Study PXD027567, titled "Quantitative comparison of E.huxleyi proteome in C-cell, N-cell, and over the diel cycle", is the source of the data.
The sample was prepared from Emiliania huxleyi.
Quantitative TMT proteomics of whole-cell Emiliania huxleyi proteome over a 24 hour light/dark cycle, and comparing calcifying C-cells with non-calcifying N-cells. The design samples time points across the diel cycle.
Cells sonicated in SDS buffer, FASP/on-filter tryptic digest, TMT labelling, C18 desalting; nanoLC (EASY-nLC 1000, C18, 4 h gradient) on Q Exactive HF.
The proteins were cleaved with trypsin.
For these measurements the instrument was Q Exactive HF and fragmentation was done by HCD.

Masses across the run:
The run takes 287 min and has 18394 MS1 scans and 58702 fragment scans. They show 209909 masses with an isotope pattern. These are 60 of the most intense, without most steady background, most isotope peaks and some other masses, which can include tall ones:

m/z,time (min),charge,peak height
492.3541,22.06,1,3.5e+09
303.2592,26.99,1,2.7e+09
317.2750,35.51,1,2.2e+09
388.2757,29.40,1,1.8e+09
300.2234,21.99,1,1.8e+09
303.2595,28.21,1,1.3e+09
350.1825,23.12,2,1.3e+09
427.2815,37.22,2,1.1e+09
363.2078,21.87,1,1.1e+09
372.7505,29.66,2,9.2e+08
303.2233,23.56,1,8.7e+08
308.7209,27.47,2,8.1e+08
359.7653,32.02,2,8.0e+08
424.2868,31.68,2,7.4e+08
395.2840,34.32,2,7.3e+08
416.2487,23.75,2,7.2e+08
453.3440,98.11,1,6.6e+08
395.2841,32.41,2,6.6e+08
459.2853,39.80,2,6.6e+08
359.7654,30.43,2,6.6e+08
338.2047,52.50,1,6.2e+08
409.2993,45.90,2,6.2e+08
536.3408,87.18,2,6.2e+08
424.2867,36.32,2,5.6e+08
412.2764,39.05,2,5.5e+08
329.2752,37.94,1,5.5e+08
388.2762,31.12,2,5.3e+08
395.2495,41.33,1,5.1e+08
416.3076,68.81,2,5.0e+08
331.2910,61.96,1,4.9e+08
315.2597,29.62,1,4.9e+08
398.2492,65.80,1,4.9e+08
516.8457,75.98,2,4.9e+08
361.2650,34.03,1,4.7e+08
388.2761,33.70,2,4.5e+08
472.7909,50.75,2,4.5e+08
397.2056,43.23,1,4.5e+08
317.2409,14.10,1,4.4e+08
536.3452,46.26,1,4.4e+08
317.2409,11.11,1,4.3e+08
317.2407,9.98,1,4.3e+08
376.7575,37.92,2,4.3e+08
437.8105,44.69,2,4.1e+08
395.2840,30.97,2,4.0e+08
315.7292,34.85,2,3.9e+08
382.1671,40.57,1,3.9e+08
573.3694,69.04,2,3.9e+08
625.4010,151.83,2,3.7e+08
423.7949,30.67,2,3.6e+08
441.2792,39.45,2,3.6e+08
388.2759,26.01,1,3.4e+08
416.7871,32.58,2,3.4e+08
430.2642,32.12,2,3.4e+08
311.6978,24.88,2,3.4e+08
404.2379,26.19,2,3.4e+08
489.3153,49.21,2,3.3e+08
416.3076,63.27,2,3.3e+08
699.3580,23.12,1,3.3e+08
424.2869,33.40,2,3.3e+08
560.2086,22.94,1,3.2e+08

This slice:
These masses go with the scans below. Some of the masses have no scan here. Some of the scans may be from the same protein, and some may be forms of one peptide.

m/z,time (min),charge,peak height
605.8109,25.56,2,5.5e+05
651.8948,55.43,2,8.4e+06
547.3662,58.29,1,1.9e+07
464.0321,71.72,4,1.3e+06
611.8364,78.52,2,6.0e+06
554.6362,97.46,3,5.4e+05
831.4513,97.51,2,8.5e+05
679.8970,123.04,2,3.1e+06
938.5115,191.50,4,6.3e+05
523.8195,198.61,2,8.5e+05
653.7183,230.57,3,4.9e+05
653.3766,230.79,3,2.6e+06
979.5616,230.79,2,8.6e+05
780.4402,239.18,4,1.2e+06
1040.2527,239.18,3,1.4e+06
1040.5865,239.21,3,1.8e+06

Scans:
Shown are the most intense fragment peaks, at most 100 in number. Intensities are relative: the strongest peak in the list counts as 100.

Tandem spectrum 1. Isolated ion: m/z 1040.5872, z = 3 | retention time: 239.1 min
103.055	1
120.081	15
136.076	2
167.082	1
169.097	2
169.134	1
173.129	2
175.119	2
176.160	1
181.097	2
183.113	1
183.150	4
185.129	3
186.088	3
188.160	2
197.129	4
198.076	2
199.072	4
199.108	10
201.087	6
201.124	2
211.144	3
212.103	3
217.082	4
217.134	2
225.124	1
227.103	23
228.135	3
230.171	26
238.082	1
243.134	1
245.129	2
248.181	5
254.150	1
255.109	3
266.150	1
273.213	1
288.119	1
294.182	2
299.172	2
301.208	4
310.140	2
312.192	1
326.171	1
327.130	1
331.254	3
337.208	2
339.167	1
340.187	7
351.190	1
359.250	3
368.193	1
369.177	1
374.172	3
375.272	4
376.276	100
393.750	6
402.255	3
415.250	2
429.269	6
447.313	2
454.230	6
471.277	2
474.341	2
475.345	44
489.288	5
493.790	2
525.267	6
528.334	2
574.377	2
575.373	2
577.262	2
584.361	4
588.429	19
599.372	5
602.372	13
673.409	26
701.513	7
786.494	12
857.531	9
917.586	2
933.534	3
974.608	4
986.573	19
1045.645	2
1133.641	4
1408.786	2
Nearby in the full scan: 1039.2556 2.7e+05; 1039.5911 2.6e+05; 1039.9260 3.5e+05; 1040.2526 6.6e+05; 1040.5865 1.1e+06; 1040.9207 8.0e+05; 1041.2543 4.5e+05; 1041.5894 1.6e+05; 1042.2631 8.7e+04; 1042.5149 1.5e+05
Likeliest peptide: (+229.16)-ATSLALAEFPELNASISEAGSELLVK(+229.16) isolated at M+1
Match confidence: 0.98
Protein: Dihydrolipoamide acetyltransferase component of pyruvate dehydrogenase complex (EHUX00137_LOCUS7193, A0A7S3RSI1)
Assigned peaks:
y1 376.28
y2 475.35
y3 588.43
y4 701.51
y6 917.59
y7 974.61
y8 1045.65
b1 301.21
b2 402.26
b3 489.29
b4 602.37
b5 673.41
b6 786.49
b7 857.53
b8 986.57
b9 1133.64
y1-NH3 359.25
b3-H2O 471.28
b4-H2O 584.36
a1 273.21
a4 574.38
SL-CO internal 173.13
SL-H2O internal 183.11
LA internal 185.13
NA internal 186.09
SE-H2O internal 199.07
PE-CO internal 199.11
AE internal 201.09
SL internal 201.12
SE internal 217.08
FP-CO internal 217.13
EL-H2O internal 225.12
PE internal 227.10
LN internal 228.14
EL internal 243.13
FP internal 245.13
SEA internal 288.12
LNA internal 299.17
PEL internal 340.19
EFP internal 374.17
PELN internal 454.23
PELNA internal 525.27
imm(F) 120.08
tag ion 230.17

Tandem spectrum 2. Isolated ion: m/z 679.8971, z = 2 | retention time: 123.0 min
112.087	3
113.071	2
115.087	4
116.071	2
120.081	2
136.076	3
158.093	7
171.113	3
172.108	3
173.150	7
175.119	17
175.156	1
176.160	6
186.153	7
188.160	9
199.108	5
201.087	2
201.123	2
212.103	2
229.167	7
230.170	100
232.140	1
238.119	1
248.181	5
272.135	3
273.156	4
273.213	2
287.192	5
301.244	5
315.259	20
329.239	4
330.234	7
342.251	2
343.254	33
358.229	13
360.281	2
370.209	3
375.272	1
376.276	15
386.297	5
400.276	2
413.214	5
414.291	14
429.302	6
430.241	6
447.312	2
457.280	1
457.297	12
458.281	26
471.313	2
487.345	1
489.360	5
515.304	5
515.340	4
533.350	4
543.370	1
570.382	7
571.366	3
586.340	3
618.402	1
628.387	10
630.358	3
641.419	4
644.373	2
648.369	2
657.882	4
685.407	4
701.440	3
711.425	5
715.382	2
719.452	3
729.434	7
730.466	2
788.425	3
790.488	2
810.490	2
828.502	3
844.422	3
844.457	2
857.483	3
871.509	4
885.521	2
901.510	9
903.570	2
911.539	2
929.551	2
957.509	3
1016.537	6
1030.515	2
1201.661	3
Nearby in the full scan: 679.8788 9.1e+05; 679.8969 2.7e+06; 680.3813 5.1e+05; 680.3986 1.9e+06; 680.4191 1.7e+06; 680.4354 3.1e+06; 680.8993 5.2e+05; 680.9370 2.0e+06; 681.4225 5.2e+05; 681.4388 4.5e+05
Likeliest peptide: (+229.16)-LDLGTVTPTGR
Match confidence: 0.99
Protein: Dihydrolipoamide acetyltransferase component of pyruvate dehydrogenase complex (EHUX00137_LOCUS7193, A0A7S3RSI1)
Assigned peaks:
y1 175.12
y2 232.14
y4 430.24
y6 630.36
y8 788.43
y9 901.51
y10 1016.54
b1 343.25
b2 458.28
b3 571.37
b4 628.39
b5 729.43
b6 828.50
b7 929.55
y1-NH3 158.09
y4-NH3 413.21
b5-H2O 711.43
b6-H2O 810.49
b7-H2O 911.54
a1 315.26
a3 543.37
a5 701.44
imm(R-NH3) 112.09
tag ion 230.17

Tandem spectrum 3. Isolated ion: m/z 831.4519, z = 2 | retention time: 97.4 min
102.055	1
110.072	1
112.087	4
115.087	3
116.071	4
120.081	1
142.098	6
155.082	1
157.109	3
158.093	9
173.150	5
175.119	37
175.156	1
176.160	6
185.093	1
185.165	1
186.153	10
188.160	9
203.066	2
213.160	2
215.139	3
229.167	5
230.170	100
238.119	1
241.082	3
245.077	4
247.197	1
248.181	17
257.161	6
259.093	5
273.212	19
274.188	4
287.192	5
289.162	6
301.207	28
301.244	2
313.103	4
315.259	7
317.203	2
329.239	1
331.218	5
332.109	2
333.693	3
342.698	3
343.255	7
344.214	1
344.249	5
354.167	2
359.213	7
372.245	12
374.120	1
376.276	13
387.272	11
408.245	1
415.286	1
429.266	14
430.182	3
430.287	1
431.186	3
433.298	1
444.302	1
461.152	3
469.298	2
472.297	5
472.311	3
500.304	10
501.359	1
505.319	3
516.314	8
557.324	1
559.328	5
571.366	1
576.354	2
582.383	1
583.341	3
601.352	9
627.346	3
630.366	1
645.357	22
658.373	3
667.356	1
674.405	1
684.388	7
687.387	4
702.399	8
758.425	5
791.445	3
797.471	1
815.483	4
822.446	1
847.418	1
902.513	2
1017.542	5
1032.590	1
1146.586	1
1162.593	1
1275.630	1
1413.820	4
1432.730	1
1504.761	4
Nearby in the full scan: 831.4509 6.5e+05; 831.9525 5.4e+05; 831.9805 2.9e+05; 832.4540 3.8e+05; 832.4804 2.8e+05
Likeliest peptide: (+229.16)-AAGATTLSDEEIVR
Match confidence: 0.99
Protein: USP domain-containing protein (EHUX00137_LOCUS29296, A0A7S3WNT3)
Assigned peaks:
y1 175.12
y2 274.19
y3 387.27
y4 516.31
y5 645.36
y7 847.42
y10 1162.59
b1 301.21
b2 372.25
b3 429.27
b4 500.30
b5 601.35
b6 702.40
b7 815.48
b8 902.51
b9 1017.54
b10 1146.59
b11 1275.63
y1-H2O 157.11
y1-NH3 158.09
y2-NH3 257.16
y5-H2O 627.35
b5-H2O 583.34
b6-H2O 684.39
b7-H2O 797.47
a1 273.21
a2 344.25
a4 472.31
a6 674.41
prec-H2O^2 822.45
IV-CO internal 185.17
SD internal 203.07
IV internal 213.16
TL internal 215.14
EE-H2O internal 241.08
DE internal 245.08
EE internal 259.09
SDE internal 332.11
DEE internal 374.12
SDEE internal 461.15
imm(E) 102.06
imm(R-NH3) 112.09
tag ion 230.17
Probably co-isolated: (+229.16)-LESAGAISQAEK(+229.16), 2+, precursor 831.48. Ions: y1 376.28, b2 472.30, y2 505.32, b3 559.33, y3 576.35, b4 630.37, b5 687.39, b6 758.43, y5 791.45, y8 1032.59

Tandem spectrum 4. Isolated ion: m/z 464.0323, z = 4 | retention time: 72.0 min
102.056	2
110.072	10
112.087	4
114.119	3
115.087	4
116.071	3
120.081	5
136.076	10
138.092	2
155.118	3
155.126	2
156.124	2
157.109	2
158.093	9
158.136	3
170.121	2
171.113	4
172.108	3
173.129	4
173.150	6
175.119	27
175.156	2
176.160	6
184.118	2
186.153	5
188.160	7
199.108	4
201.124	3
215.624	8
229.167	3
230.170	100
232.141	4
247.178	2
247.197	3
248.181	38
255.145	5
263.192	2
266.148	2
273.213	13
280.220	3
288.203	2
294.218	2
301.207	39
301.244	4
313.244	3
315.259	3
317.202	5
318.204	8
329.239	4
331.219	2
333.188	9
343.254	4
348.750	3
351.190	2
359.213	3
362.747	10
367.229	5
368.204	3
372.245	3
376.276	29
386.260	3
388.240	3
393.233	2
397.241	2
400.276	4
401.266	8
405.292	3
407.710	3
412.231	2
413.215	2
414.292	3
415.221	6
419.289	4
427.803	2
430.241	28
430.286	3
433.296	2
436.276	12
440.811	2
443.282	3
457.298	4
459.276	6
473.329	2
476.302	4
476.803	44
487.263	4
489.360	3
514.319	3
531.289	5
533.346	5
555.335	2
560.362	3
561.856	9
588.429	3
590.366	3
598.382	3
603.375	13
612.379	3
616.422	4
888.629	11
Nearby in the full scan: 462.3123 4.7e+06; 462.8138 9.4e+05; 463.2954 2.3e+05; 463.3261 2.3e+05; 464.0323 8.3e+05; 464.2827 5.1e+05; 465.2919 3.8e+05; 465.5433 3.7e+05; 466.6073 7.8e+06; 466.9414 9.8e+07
Relative to scan 2, this peptide measures about 494.32 Da heavier. Shared peaks include that scan's y1, y2 and y4.
Likeliest peptide: (+229.16)-HK(+229.16)LDLGTVTPTGR
Match confidence: 0.99
Protein: Dihydrolipoamide acetyltransferase component of pyruvate dehydrogenase complex (EHUX00137_LOCUS7193, A0A7S3RSI1)
Assigned peaks:
y1 175.12
y2 232.14
y3 333.19
y4 430.24
y4^2 215.62
y5 531.29
y5^2 266.15
b1 367.23
b1^2 184.12
b2^2 362.75
b3^2 419.29
b4^2 476.80
b4^3 318.20
b5^2 533.35
b6^2 561.86
b7^2 612.38
y1-H2O 157.11
y1-NH3 158.09
y4-H2O 412.23
y4-NH3 413.22
b7-H2O^2 603.38
imm(H) 110.07
imm(R-NH3) 112.09
tag ion 230.17

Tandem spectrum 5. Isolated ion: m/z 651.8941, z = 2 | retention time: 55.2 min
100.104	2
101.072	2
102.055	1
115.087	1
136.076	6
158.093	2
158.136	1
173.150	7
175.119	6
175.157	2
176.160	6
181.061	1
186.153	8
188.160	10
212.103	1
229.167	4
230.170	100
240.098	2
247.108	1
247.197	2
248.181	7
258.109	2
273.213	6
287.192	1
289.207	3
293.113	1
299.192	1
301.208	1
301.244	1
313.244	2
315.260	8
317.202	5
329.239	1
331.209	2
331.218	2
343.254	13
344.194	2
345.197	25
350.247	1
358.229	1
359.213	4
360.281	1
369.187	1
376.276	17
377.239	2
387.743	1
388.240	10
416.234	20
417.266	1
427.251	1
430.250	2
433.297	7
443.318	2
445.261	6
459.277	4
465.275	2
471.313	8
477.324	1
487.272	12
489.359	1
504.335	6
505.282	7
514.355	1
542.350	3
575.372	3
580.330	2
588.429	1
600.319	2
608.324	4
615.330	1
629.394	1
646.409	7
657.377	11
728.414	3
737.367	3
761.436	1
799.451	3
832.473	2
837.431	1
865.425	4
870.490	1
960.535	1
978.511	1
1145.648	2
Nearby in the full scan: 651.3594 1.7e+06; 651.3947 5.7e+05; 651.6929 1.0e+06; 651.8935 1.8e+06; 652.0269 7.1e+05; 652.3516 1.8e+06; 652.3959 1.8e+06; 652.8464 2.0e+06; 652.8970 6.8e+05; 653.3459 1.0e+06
Likeliest peptide: (+229.16)-LQADAAAGK(+229.16)
Match confidence: 0.99
Protein: Dihydrolipoamide acetyltransferase component of pyruvate dehydrogenase complex (EHUX00137_LOCUS7193, A0A7S3RSI1)
Assigned peaks:
y1 376.28
y2 433.30
y3 504.34
y4 575.37
y5 646.41
y6 761.44
y7 832.47
y8 960.54
b1 343.25
b2 471.31
b3 542.35
b4 657.38
b5 728.41
b6 799.45
b7 870.49
a1 315.26
a2 443.32
a3 514.36
ADA internal 258.11
imm(Q) 101.07
tag ion 230.17

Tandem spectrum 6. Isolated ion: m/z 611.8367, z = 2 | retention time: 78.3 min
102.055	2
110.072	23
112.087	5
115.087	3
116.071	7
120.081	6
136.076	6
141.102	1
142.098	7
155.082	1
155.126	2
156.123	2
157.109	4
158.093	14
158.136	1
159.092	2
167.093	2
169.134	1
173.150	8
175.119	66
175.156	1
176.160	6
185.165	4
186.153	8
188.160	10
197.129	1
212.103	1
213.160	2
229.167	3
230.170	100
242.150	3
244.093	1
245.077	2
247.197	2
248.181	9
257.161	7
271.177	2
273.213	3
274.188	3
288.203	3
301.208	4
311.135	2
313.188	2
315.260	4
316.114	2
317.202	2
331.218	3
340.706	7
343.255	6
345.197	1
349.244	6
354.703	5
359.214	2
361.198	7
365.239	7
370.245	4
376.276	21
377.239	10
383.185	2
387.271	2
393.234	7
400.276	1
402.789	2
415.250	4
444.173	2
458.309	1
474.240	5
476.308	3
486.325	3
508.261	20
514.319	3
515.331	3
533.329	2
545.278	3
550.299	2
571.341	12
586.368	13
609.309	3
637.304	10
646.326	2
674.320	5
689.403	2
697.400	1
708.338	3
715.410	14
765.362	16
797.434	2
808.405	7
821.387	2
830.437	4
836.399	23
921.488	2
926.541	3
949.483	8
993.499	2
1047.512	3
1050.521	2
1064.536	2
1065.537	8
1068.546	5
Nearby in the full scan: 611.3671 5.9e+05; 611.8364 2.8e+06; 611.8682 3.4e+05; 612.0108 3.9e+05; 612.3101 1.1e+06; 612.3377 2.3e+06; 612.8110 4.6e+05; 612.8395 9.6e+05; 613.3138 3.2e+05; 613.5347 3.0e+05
Likeliest peptide: (+229.16)-YDEAGALVR
Match confidence: 0.99
Protein: Dihydrolipoamide acetyltransferase component of pyruvate dehydrogenase complex (EHUX00137_LOCUS7193, A0A7S3RSI1)
Assigned peaks:
y1 175.12
y2 274.19
y3 387.27
y4 458.31
y5 515.33
y6 586.37
y7 715.41
y8 830.44
b1 393.23
b2 508.26
b3 637.30
b4 708.34
b5 765.36
b6 836.40
b7 949.48
y1-H2O 157.11
y1-NH3 158.09
y2-NH3 257.16
y3-NH3 370.25
y7-H2O 697.40
a1 365.24
a3 609.31
a6 808.41
a7 921.49
GAL internal 242.15
AGAL internal 313.19
DEA internal 316.11
imm(E) 102.06
imm(R-NH3) 112.09
imm(Y) 136.08
tag ion 230.17

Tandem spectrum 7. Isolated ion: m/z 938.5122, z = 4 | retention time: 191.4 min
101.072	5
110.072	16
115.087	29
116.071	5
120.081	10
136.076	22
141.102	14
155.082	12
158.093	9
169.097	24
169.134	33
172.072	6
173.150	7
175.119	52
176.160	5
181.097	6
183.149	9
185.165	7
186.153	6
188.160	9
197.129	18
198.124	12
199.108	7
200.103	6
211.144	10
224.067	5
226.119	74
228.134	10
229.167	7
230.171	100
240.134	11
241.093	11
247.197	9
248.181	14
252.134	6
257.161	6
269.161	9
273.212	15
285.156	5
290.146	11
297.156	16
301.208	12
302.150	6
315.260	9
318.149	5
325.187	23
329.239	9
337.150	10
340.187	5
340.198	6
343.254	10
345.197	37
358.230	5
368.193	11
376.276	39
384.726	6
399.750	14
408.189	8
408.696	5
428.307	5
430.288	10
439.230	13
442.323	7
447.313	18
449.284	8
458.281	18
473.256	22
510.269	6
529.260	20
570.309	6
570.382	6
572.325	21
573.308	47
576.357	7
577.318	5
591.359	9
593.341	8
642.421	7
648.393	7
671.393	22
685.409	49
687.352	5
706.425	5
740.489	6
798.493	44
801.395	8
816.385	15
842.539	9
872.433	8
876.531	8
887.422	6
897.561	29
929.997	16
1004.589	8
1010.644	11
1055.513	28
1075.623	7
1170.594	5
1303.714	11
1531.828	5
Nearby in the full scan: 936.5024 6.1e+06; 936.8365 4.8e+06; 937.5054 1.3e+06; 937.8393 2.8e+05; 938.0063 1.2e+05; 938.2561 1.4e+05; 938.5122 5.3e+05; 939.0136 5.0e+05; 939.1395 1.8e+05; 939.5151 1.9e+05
Likeliest peptide: (+229.16)-QDVLLVLNGSAPVQPAGAAAAAPQPQPAAPSAAAEDR isolated at M+2
Match confidence: 0.80
Protein: Dihydrolipoamide acetyltransferase component of pyruvate dehydrogenase complex (EHUX00137_LOCUS7193, A0A7S3RSI1), if the peptide is right
Assigned peaks:
y1 175.12
y2 290.15
y8 816.39
y8^2 408.70
y9 887.42
y11 1055.51
b1 358.23
b2 473.26
b3 572.33
b4 685.41
b5 798.49
b6 897.56
b7 1010.64
y1-NH3 158.09
AGA internal 200.10
PAG internal 226.12
AAP internal 240.13
LNG internal 285.16
QPA internal 297.16
PVQ internal 325.19
AAPQ internal 368.19
PAGAAA internal 439.23
imm(Q) 101.07
tag ion 230.17

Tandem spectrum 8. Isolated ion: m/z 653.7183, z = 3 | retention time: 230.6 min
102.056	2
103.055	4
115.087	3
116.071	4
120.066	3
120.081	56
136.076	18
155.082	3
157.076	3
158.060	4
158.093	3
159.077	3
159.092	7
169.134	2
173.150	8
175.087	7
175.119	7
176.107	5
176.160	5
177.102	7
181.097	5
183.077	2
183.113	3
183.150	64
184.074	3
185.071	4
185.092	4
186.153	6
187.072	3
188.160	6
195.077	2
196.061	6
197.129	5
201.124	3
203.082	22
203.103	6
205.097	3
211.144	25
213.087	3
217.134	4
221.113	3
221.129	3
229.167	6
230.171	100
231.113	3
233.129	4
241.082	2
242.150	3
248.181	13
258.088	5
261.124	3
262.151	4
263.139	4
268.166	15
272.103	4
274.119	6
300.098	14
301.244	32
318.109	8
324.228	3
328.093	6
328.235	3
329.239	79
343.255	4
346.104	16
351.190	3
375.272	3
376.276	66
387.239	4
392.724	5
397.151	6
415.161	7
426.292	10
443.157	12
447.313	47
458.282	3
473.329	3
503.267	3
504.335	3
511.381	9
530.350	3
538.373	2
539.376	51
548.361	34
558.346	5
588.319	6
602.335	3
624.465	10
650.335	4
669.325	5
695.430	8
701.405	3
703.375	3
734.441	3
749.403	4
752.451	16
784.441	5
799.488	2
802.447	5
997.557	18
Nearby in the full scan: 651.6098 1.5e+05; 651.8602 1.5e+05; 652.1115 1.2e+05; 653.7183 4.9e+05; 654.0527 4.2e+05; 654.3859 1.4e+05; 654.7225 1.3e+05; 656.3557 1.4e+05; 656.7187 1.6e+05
Likeliest peptide: not identified

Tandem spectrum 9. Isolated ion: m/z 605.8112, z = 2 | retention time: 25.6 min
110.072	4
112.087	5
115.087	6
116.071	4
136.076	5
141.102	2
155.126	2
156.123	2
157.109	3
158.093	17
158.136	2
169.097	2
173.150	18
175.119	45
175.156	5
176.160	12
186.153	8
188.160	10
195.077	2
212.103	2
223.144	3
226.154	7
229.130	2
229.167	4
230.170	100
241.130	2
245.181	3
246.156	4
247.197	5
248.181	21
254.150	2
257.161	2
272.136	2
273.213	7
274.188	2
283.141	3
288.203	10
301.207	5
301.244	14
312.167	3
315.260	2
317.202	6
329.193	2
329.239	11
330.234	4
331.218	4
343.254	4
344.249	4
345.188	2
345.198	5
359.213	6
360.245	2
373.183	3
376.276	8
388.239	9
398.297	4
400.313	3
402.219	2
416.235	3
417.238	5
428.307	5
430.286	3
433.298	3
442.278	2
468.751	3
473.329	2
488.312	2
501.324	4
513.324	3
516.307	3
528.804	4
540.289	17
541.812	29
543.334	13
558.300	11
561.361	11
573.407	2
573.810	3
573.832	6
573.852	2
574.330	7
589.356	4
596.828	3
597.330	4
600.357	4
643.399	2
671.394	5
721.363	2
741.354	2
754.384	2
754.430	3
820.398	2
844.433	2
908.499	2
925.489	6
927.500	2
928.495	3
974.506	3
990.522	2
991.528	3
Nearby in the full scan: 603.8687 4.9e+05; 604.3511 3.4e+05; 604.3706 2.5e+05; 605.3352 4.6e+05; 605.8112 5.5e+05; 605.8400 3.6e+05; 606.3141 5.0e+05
Likeliest peptide: (+229.16)-VVDGAM(+15.99)M(+15.99)AR
Match confidence: 0.80
Protein: Dihydrolipoamide acetyltransferase component of pyruvate dehydrogenase complex (EHUX00137_LOCUS7193, A0A7S3RSI1), if the peptide is right
Assigned peaks:
y1 175.12
y2 246.16
b1 329.24
b2 428.31
b3 543.33
b4 600.36
b5 671.39
y1-H2O 157.11
y1-NH3 158.09
y2-NH3 229.13
y3-CH4SO 329.19
b6-CH4SO 754.43
a1 301.24
a2 400.31
a5 643.40
prec-CH4SO^2 573.81
imm(R-NH3) 112.09
tag ion 230.17

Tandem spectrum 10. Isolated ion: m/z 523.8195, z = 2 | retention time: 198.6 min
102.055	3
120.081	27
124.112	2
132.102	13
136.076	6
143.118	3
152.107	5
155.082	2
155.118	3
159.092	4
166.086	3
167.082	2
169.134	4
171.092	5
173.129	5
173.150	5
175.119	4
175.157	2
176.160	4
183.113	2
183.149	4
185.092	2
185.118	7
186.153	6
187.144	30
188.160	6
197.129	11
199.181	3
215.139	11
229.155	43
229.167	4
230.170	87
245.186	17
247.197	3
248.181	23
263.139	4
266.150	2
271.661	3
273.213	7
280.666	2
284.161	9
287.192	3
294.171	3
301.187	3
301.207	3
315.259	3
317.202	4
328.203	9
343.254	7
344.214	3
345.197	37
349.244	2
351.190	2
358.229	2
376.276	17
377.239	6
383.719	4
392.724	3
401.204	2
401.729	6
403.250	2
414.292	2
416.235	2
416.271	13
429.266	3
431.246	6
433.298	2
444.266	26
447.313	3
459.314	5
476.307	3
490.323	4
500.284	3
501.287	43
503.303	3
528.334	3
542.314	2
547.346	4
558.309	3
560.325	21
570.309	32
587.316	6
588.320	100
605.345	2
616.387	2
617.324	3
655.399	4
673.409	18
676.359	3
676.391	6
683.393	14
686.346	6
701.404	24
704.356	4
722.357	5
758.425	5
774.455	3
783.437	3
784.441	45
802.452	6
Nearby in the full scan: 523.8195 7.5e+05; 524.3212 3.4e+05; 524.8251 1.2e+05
Likeliest peptide: (+229.16)-DVGSLTLL
Match confidence: 0.99
Protein: Dihydrolipoamide acetyltransferase component of pyruvate dehydrogenase complex (EHUX00137_LOCUS7193, A0A7S3RSI1)
Assigned peaks:
y1 132.10
y2 245.19
y4 459.31
b1 345.20
b2 444.27
b3 501.29
b4 588.32
b5 701.40
b6 802.45
y5-H2O 528.33
b4-H2O 570.31
b5-H2O 683.39
b6-H2O 784.44
a1 317.20
a2 416.27
a4 560.33
a5 673.41
a6 774.46
LT-CO internal 187.14
LT-H2O internal 197.13
LT internal 215.14
tag ion 230.17

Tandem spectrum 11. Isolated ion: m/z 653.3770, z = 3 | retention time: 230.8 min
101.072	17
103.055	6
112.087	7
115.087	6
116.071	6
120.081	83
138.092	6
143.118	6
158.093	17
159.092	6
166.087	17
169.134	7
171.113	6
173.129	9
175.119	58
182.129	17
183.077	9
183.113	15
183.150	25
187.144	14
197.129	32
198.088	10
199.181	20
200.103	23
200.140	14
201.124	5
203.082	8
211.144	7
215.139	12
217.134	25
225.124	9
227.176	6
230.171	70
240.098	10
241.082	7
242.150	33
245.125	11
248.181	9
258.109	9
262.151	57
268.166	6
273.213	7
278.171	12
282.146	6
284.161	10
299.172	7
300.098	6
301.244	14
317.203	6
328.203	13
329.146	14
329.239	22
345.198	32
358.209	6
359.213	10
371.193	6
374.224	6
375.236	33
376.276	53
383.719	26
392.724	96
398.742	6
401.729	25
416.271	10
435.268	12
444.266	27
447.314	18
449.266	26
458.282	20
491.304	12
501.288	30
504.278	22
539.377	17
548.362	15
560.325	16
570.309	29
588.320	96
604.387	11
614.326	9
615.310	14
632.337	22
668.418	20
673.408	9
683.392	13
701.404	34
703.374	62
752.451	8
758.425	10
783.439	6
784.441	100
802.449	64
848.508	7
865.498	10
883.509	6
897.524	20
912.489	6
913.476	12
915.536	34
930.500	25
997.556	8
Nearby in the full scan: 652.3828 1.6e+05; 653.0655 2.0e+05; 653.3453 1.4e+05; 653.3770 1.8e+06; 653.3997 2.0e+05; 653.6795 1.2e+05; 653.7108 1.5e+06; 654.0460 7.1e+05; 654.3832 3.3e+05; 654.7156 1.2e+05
Relative to scan 10, this peptide measures about 911.48 Da heavier. The peaks in common include scan 10's b1, b2, b3, b4, b5 and b6.
Likeliest peptide: (+229.16)-DVGSLTLLQVAQELSR
Match confidence: 0.99
Protein: Dihydrolipoamide acetyltransferase component of pyruvate dehydrogenase complex (EHUX00137_LOCUS7193, A0A7S3RSI1)
Assigned peaks:
y1 175.12
y2 262.15
y3 375.24
y4 504.28
y5 632.34
y6 703.37
y7^2 401.73
y8 930.50
b1 345.20
b2 444.27
b3 501.29
b4 588.32
b5 701.40
b6 802.45
b7 915.54
y1-NH3 158.09
y2-NH3 245.13
y3-NH3 358.21
y5-H2O 614.33
y5-NH3 615.31
y7-H2O^2 392.72
y8-H2O 912.49
y8-NH3 913.48
b4-H2O 570.31
b5-H2O 683.39
b6-H2O 784.44
b7-H2O 897.52
a1 317.20
a2 416.27
a4 560.33
a5 673.41
VA-CO internal 143.12
VA internal 171.11
SL-CO internal 173.13
SL-H2O internal 183.11
LT-CO internal 187.14
LT-H2O internal 197.13
LL-CO internal 199.18
AQ internal 200.10
SL internal 201.12
LT internal 215.14
LL internal 227.18
QE-H2O internal 240.10
LQ internal 242.15
QE internal 258.11
QVA internal 299.17
AQE internal 329.15
QEL internal 371.19
imm(Q) 101.07
imm(R-NH3) 112.09
tag ion 230.17

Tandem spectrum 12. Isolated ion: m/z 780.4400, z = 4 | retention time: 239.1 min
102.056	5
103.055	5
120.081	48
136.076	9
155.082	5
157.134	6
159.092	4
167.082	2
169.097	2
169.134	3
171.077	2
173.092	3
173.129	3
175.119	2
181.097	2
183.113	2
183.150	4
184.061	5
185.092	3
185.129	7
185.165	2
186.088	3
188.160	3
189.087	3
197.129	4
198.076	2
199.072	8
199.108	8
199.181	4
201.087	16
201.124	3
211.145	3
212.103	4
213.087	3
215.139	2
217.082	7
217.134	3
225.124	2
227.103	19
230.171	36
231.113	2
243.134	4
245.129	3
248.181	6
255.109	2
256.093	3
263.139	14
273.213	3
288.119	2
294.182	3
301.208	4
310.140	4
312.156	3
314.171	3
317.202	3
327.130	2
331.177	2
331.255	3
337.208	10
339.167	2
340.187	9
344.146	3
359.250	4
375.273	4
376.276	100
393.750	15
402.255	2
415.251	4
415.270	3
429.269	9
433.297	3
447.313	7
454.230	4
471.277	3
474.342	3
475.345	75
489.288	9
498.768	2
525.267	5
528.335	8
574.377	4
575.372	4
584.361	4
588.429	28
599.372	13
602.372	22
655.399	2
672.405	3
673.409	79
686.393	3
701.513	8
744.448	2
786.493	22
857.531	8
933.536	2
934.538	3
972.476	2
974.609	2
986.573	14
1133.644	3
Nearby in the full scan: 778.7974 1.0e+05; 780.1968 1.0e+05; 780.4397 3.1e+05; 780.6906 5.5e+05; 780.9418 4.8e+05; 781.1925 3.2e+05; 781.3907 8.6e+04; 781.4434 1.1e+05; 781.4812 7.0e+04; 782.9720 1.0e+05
Likeliest peptide: (+229.16)-ATSLALAEFPELNASISEAGSELLVK(+229.16)
Match confidence: 0.99
Protein: Dihydrolipoamide acetyltransferase component of pyruvate dehydrogenase complex (EHUX00137_LOCUS7193, A0A7S3RSI1)
Assigned peaks:
y1 376.28
y2 475.35
y3 588.43
y4 701.51
y7 974.61
b1 301.21
b2 402.26
b3 489.29
b4 602.37
b5 673.41
b6 786.49
b7 857.53
b8 986.57
b9 1133.64
y1-NH3 359.25
b3-H2O 471.28
b4-H2O 584.36
b5-H2O 655.40
a1 273.21
a4 574.38
LA-CO internal 157.13
TS-H2O internal 171.08
AE-CO internal 173.09
SL-CO internal 173.13
SL-H2O internal 183.11
LA internal 185.13
NA internal 186.09
TS internal 189.09
SE-H2O internal 199.07
PE-CO internal 199.11
AE internal 201.09
SL internal 201.12
EL-CO internal 215.14
SE internal 217.08
FP-CO internal 217.13
EL-H2O internal 225.12
PE internal 227.10
EL internal 243.13
FP internal 245.13
SEA internal 288.12
LAE internal 314.17
PEL internal 340.19
PELN internal 454.23
PELNA internal 525.27
imm(E) 102.06
imm(F) 120.08
tag ion 230.17

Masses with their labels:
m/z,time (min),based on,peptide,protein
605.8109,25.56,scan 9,(+229.16)-VVDGAM(+15.99)M(+15.99)AR (uncertain),"Dihydrolipoamide acetyltransferase component of pyruvate dehydrogenase complex (A0A7S3RSI1), if the peptide is right"
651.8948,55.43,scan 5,(+229.16)-LQADAAAGK(+229.16),Dihydrolipoamide acetyltransferase component of pyruvate dehydrogenase complex (A0A7S3RSI1)
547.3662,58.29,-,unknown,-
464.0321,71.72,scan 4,(+229.16)-HK(+229.16)LDLGTVTPTGR,Dihydrolipoamide acetyltransferase component of pyruvate dehydrogenase complex (A0A7S3RSI1)
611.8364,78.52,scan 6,(+229.16)-YDEAGALVR,Dihydrolipoamide acetyltransferase component of pyruvate dehydrogenase complex (A0A7S3RSI1)
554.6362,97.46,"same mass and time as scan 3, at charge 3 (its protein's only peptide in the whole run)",(+229.16)-AAGATTLSDEEIVR,USP domain-containing protein (A0A7S3WNT3) (rests on one peptide)
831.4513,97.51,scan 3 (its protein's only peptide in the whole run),(+229.16)-AAGATTLSDEEIVR,USP domain-containing protein (A0A7S3WNT3) (rests on one peptide)
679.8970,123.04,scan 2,(+229.16)-LDLGTVTPTGR,Dihydrolipoamide acetyltransferase component of pyruvate dehydrogenase complex (A0A7S3RSI1)
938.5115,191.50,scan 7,(+229.16)-QDVLLVLNGSAPVQPAGAAAAAPQPQPAAPSAAAEDR isolated at M+2 (uncertain),"Dihydrolipoamide acetyltransferase component of pyruvate dehydrogenase complex (A0A7S3RSI1), if the peptide is right"
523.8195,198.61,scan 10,(+229.16)-DVGSLTLL,Dihydrolipoamide acetyltransferase component of pyruvate dehydrogenase complex (A0A7S3RSI1)
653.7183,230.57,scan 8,unknown,-
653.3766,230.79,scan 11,(+229.16)-DVGSLTLLQVAQELSR,Dihydrolipoamide acetyltransferase component of pyruvate dehydrogenase complex (A0A7S3RSI1)
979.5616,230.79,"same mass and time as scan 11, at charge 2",(+229.16)-DVGSLTLLQVAQELSR,Dihydrolipoamide acetyltransferase component of pyruvate dehydrogenase complex (A0A7S3RSI1)
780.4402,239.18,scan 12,(+229.16)-ATSLALAEFPELNASISEAGSELLVK(+229.16),Dihydrolipoamide acetyltransferase component of pyruvate dehydrogenase complex (A0A7S3RSI1)
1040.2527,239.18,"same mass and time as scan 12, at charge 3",(+229.16)-ATSLALAEFPELNASISEAGSELLVK(+229.16),Dihydrolipoamide acetyltransferase component of pyruvate dehydrogenase complex (A0A7S3RSI1)
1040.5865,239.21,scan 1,(+229.16)-ATSLALAEFPELNASISEAGSELLVK(+229.16) isolated at M+1,Dihydrolipoamide acetyltransferase component of pyruvate dehydrogenase complex (A0A7S3RSI1)

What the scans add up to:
- Scans 1, 2, 4, 5, 6, 10, 11 and 12: 7 peptides of Dihydrolipoamide acetyltransferase component of pyruvate dehydrogenase complex (EHUX00137_LOCUS7193, A0A7S3RSI1). These scans cover residues 211-223, 329-354, 376-400 and 447-455 of its 496 residues. Scans 7 and 9 may belong here too.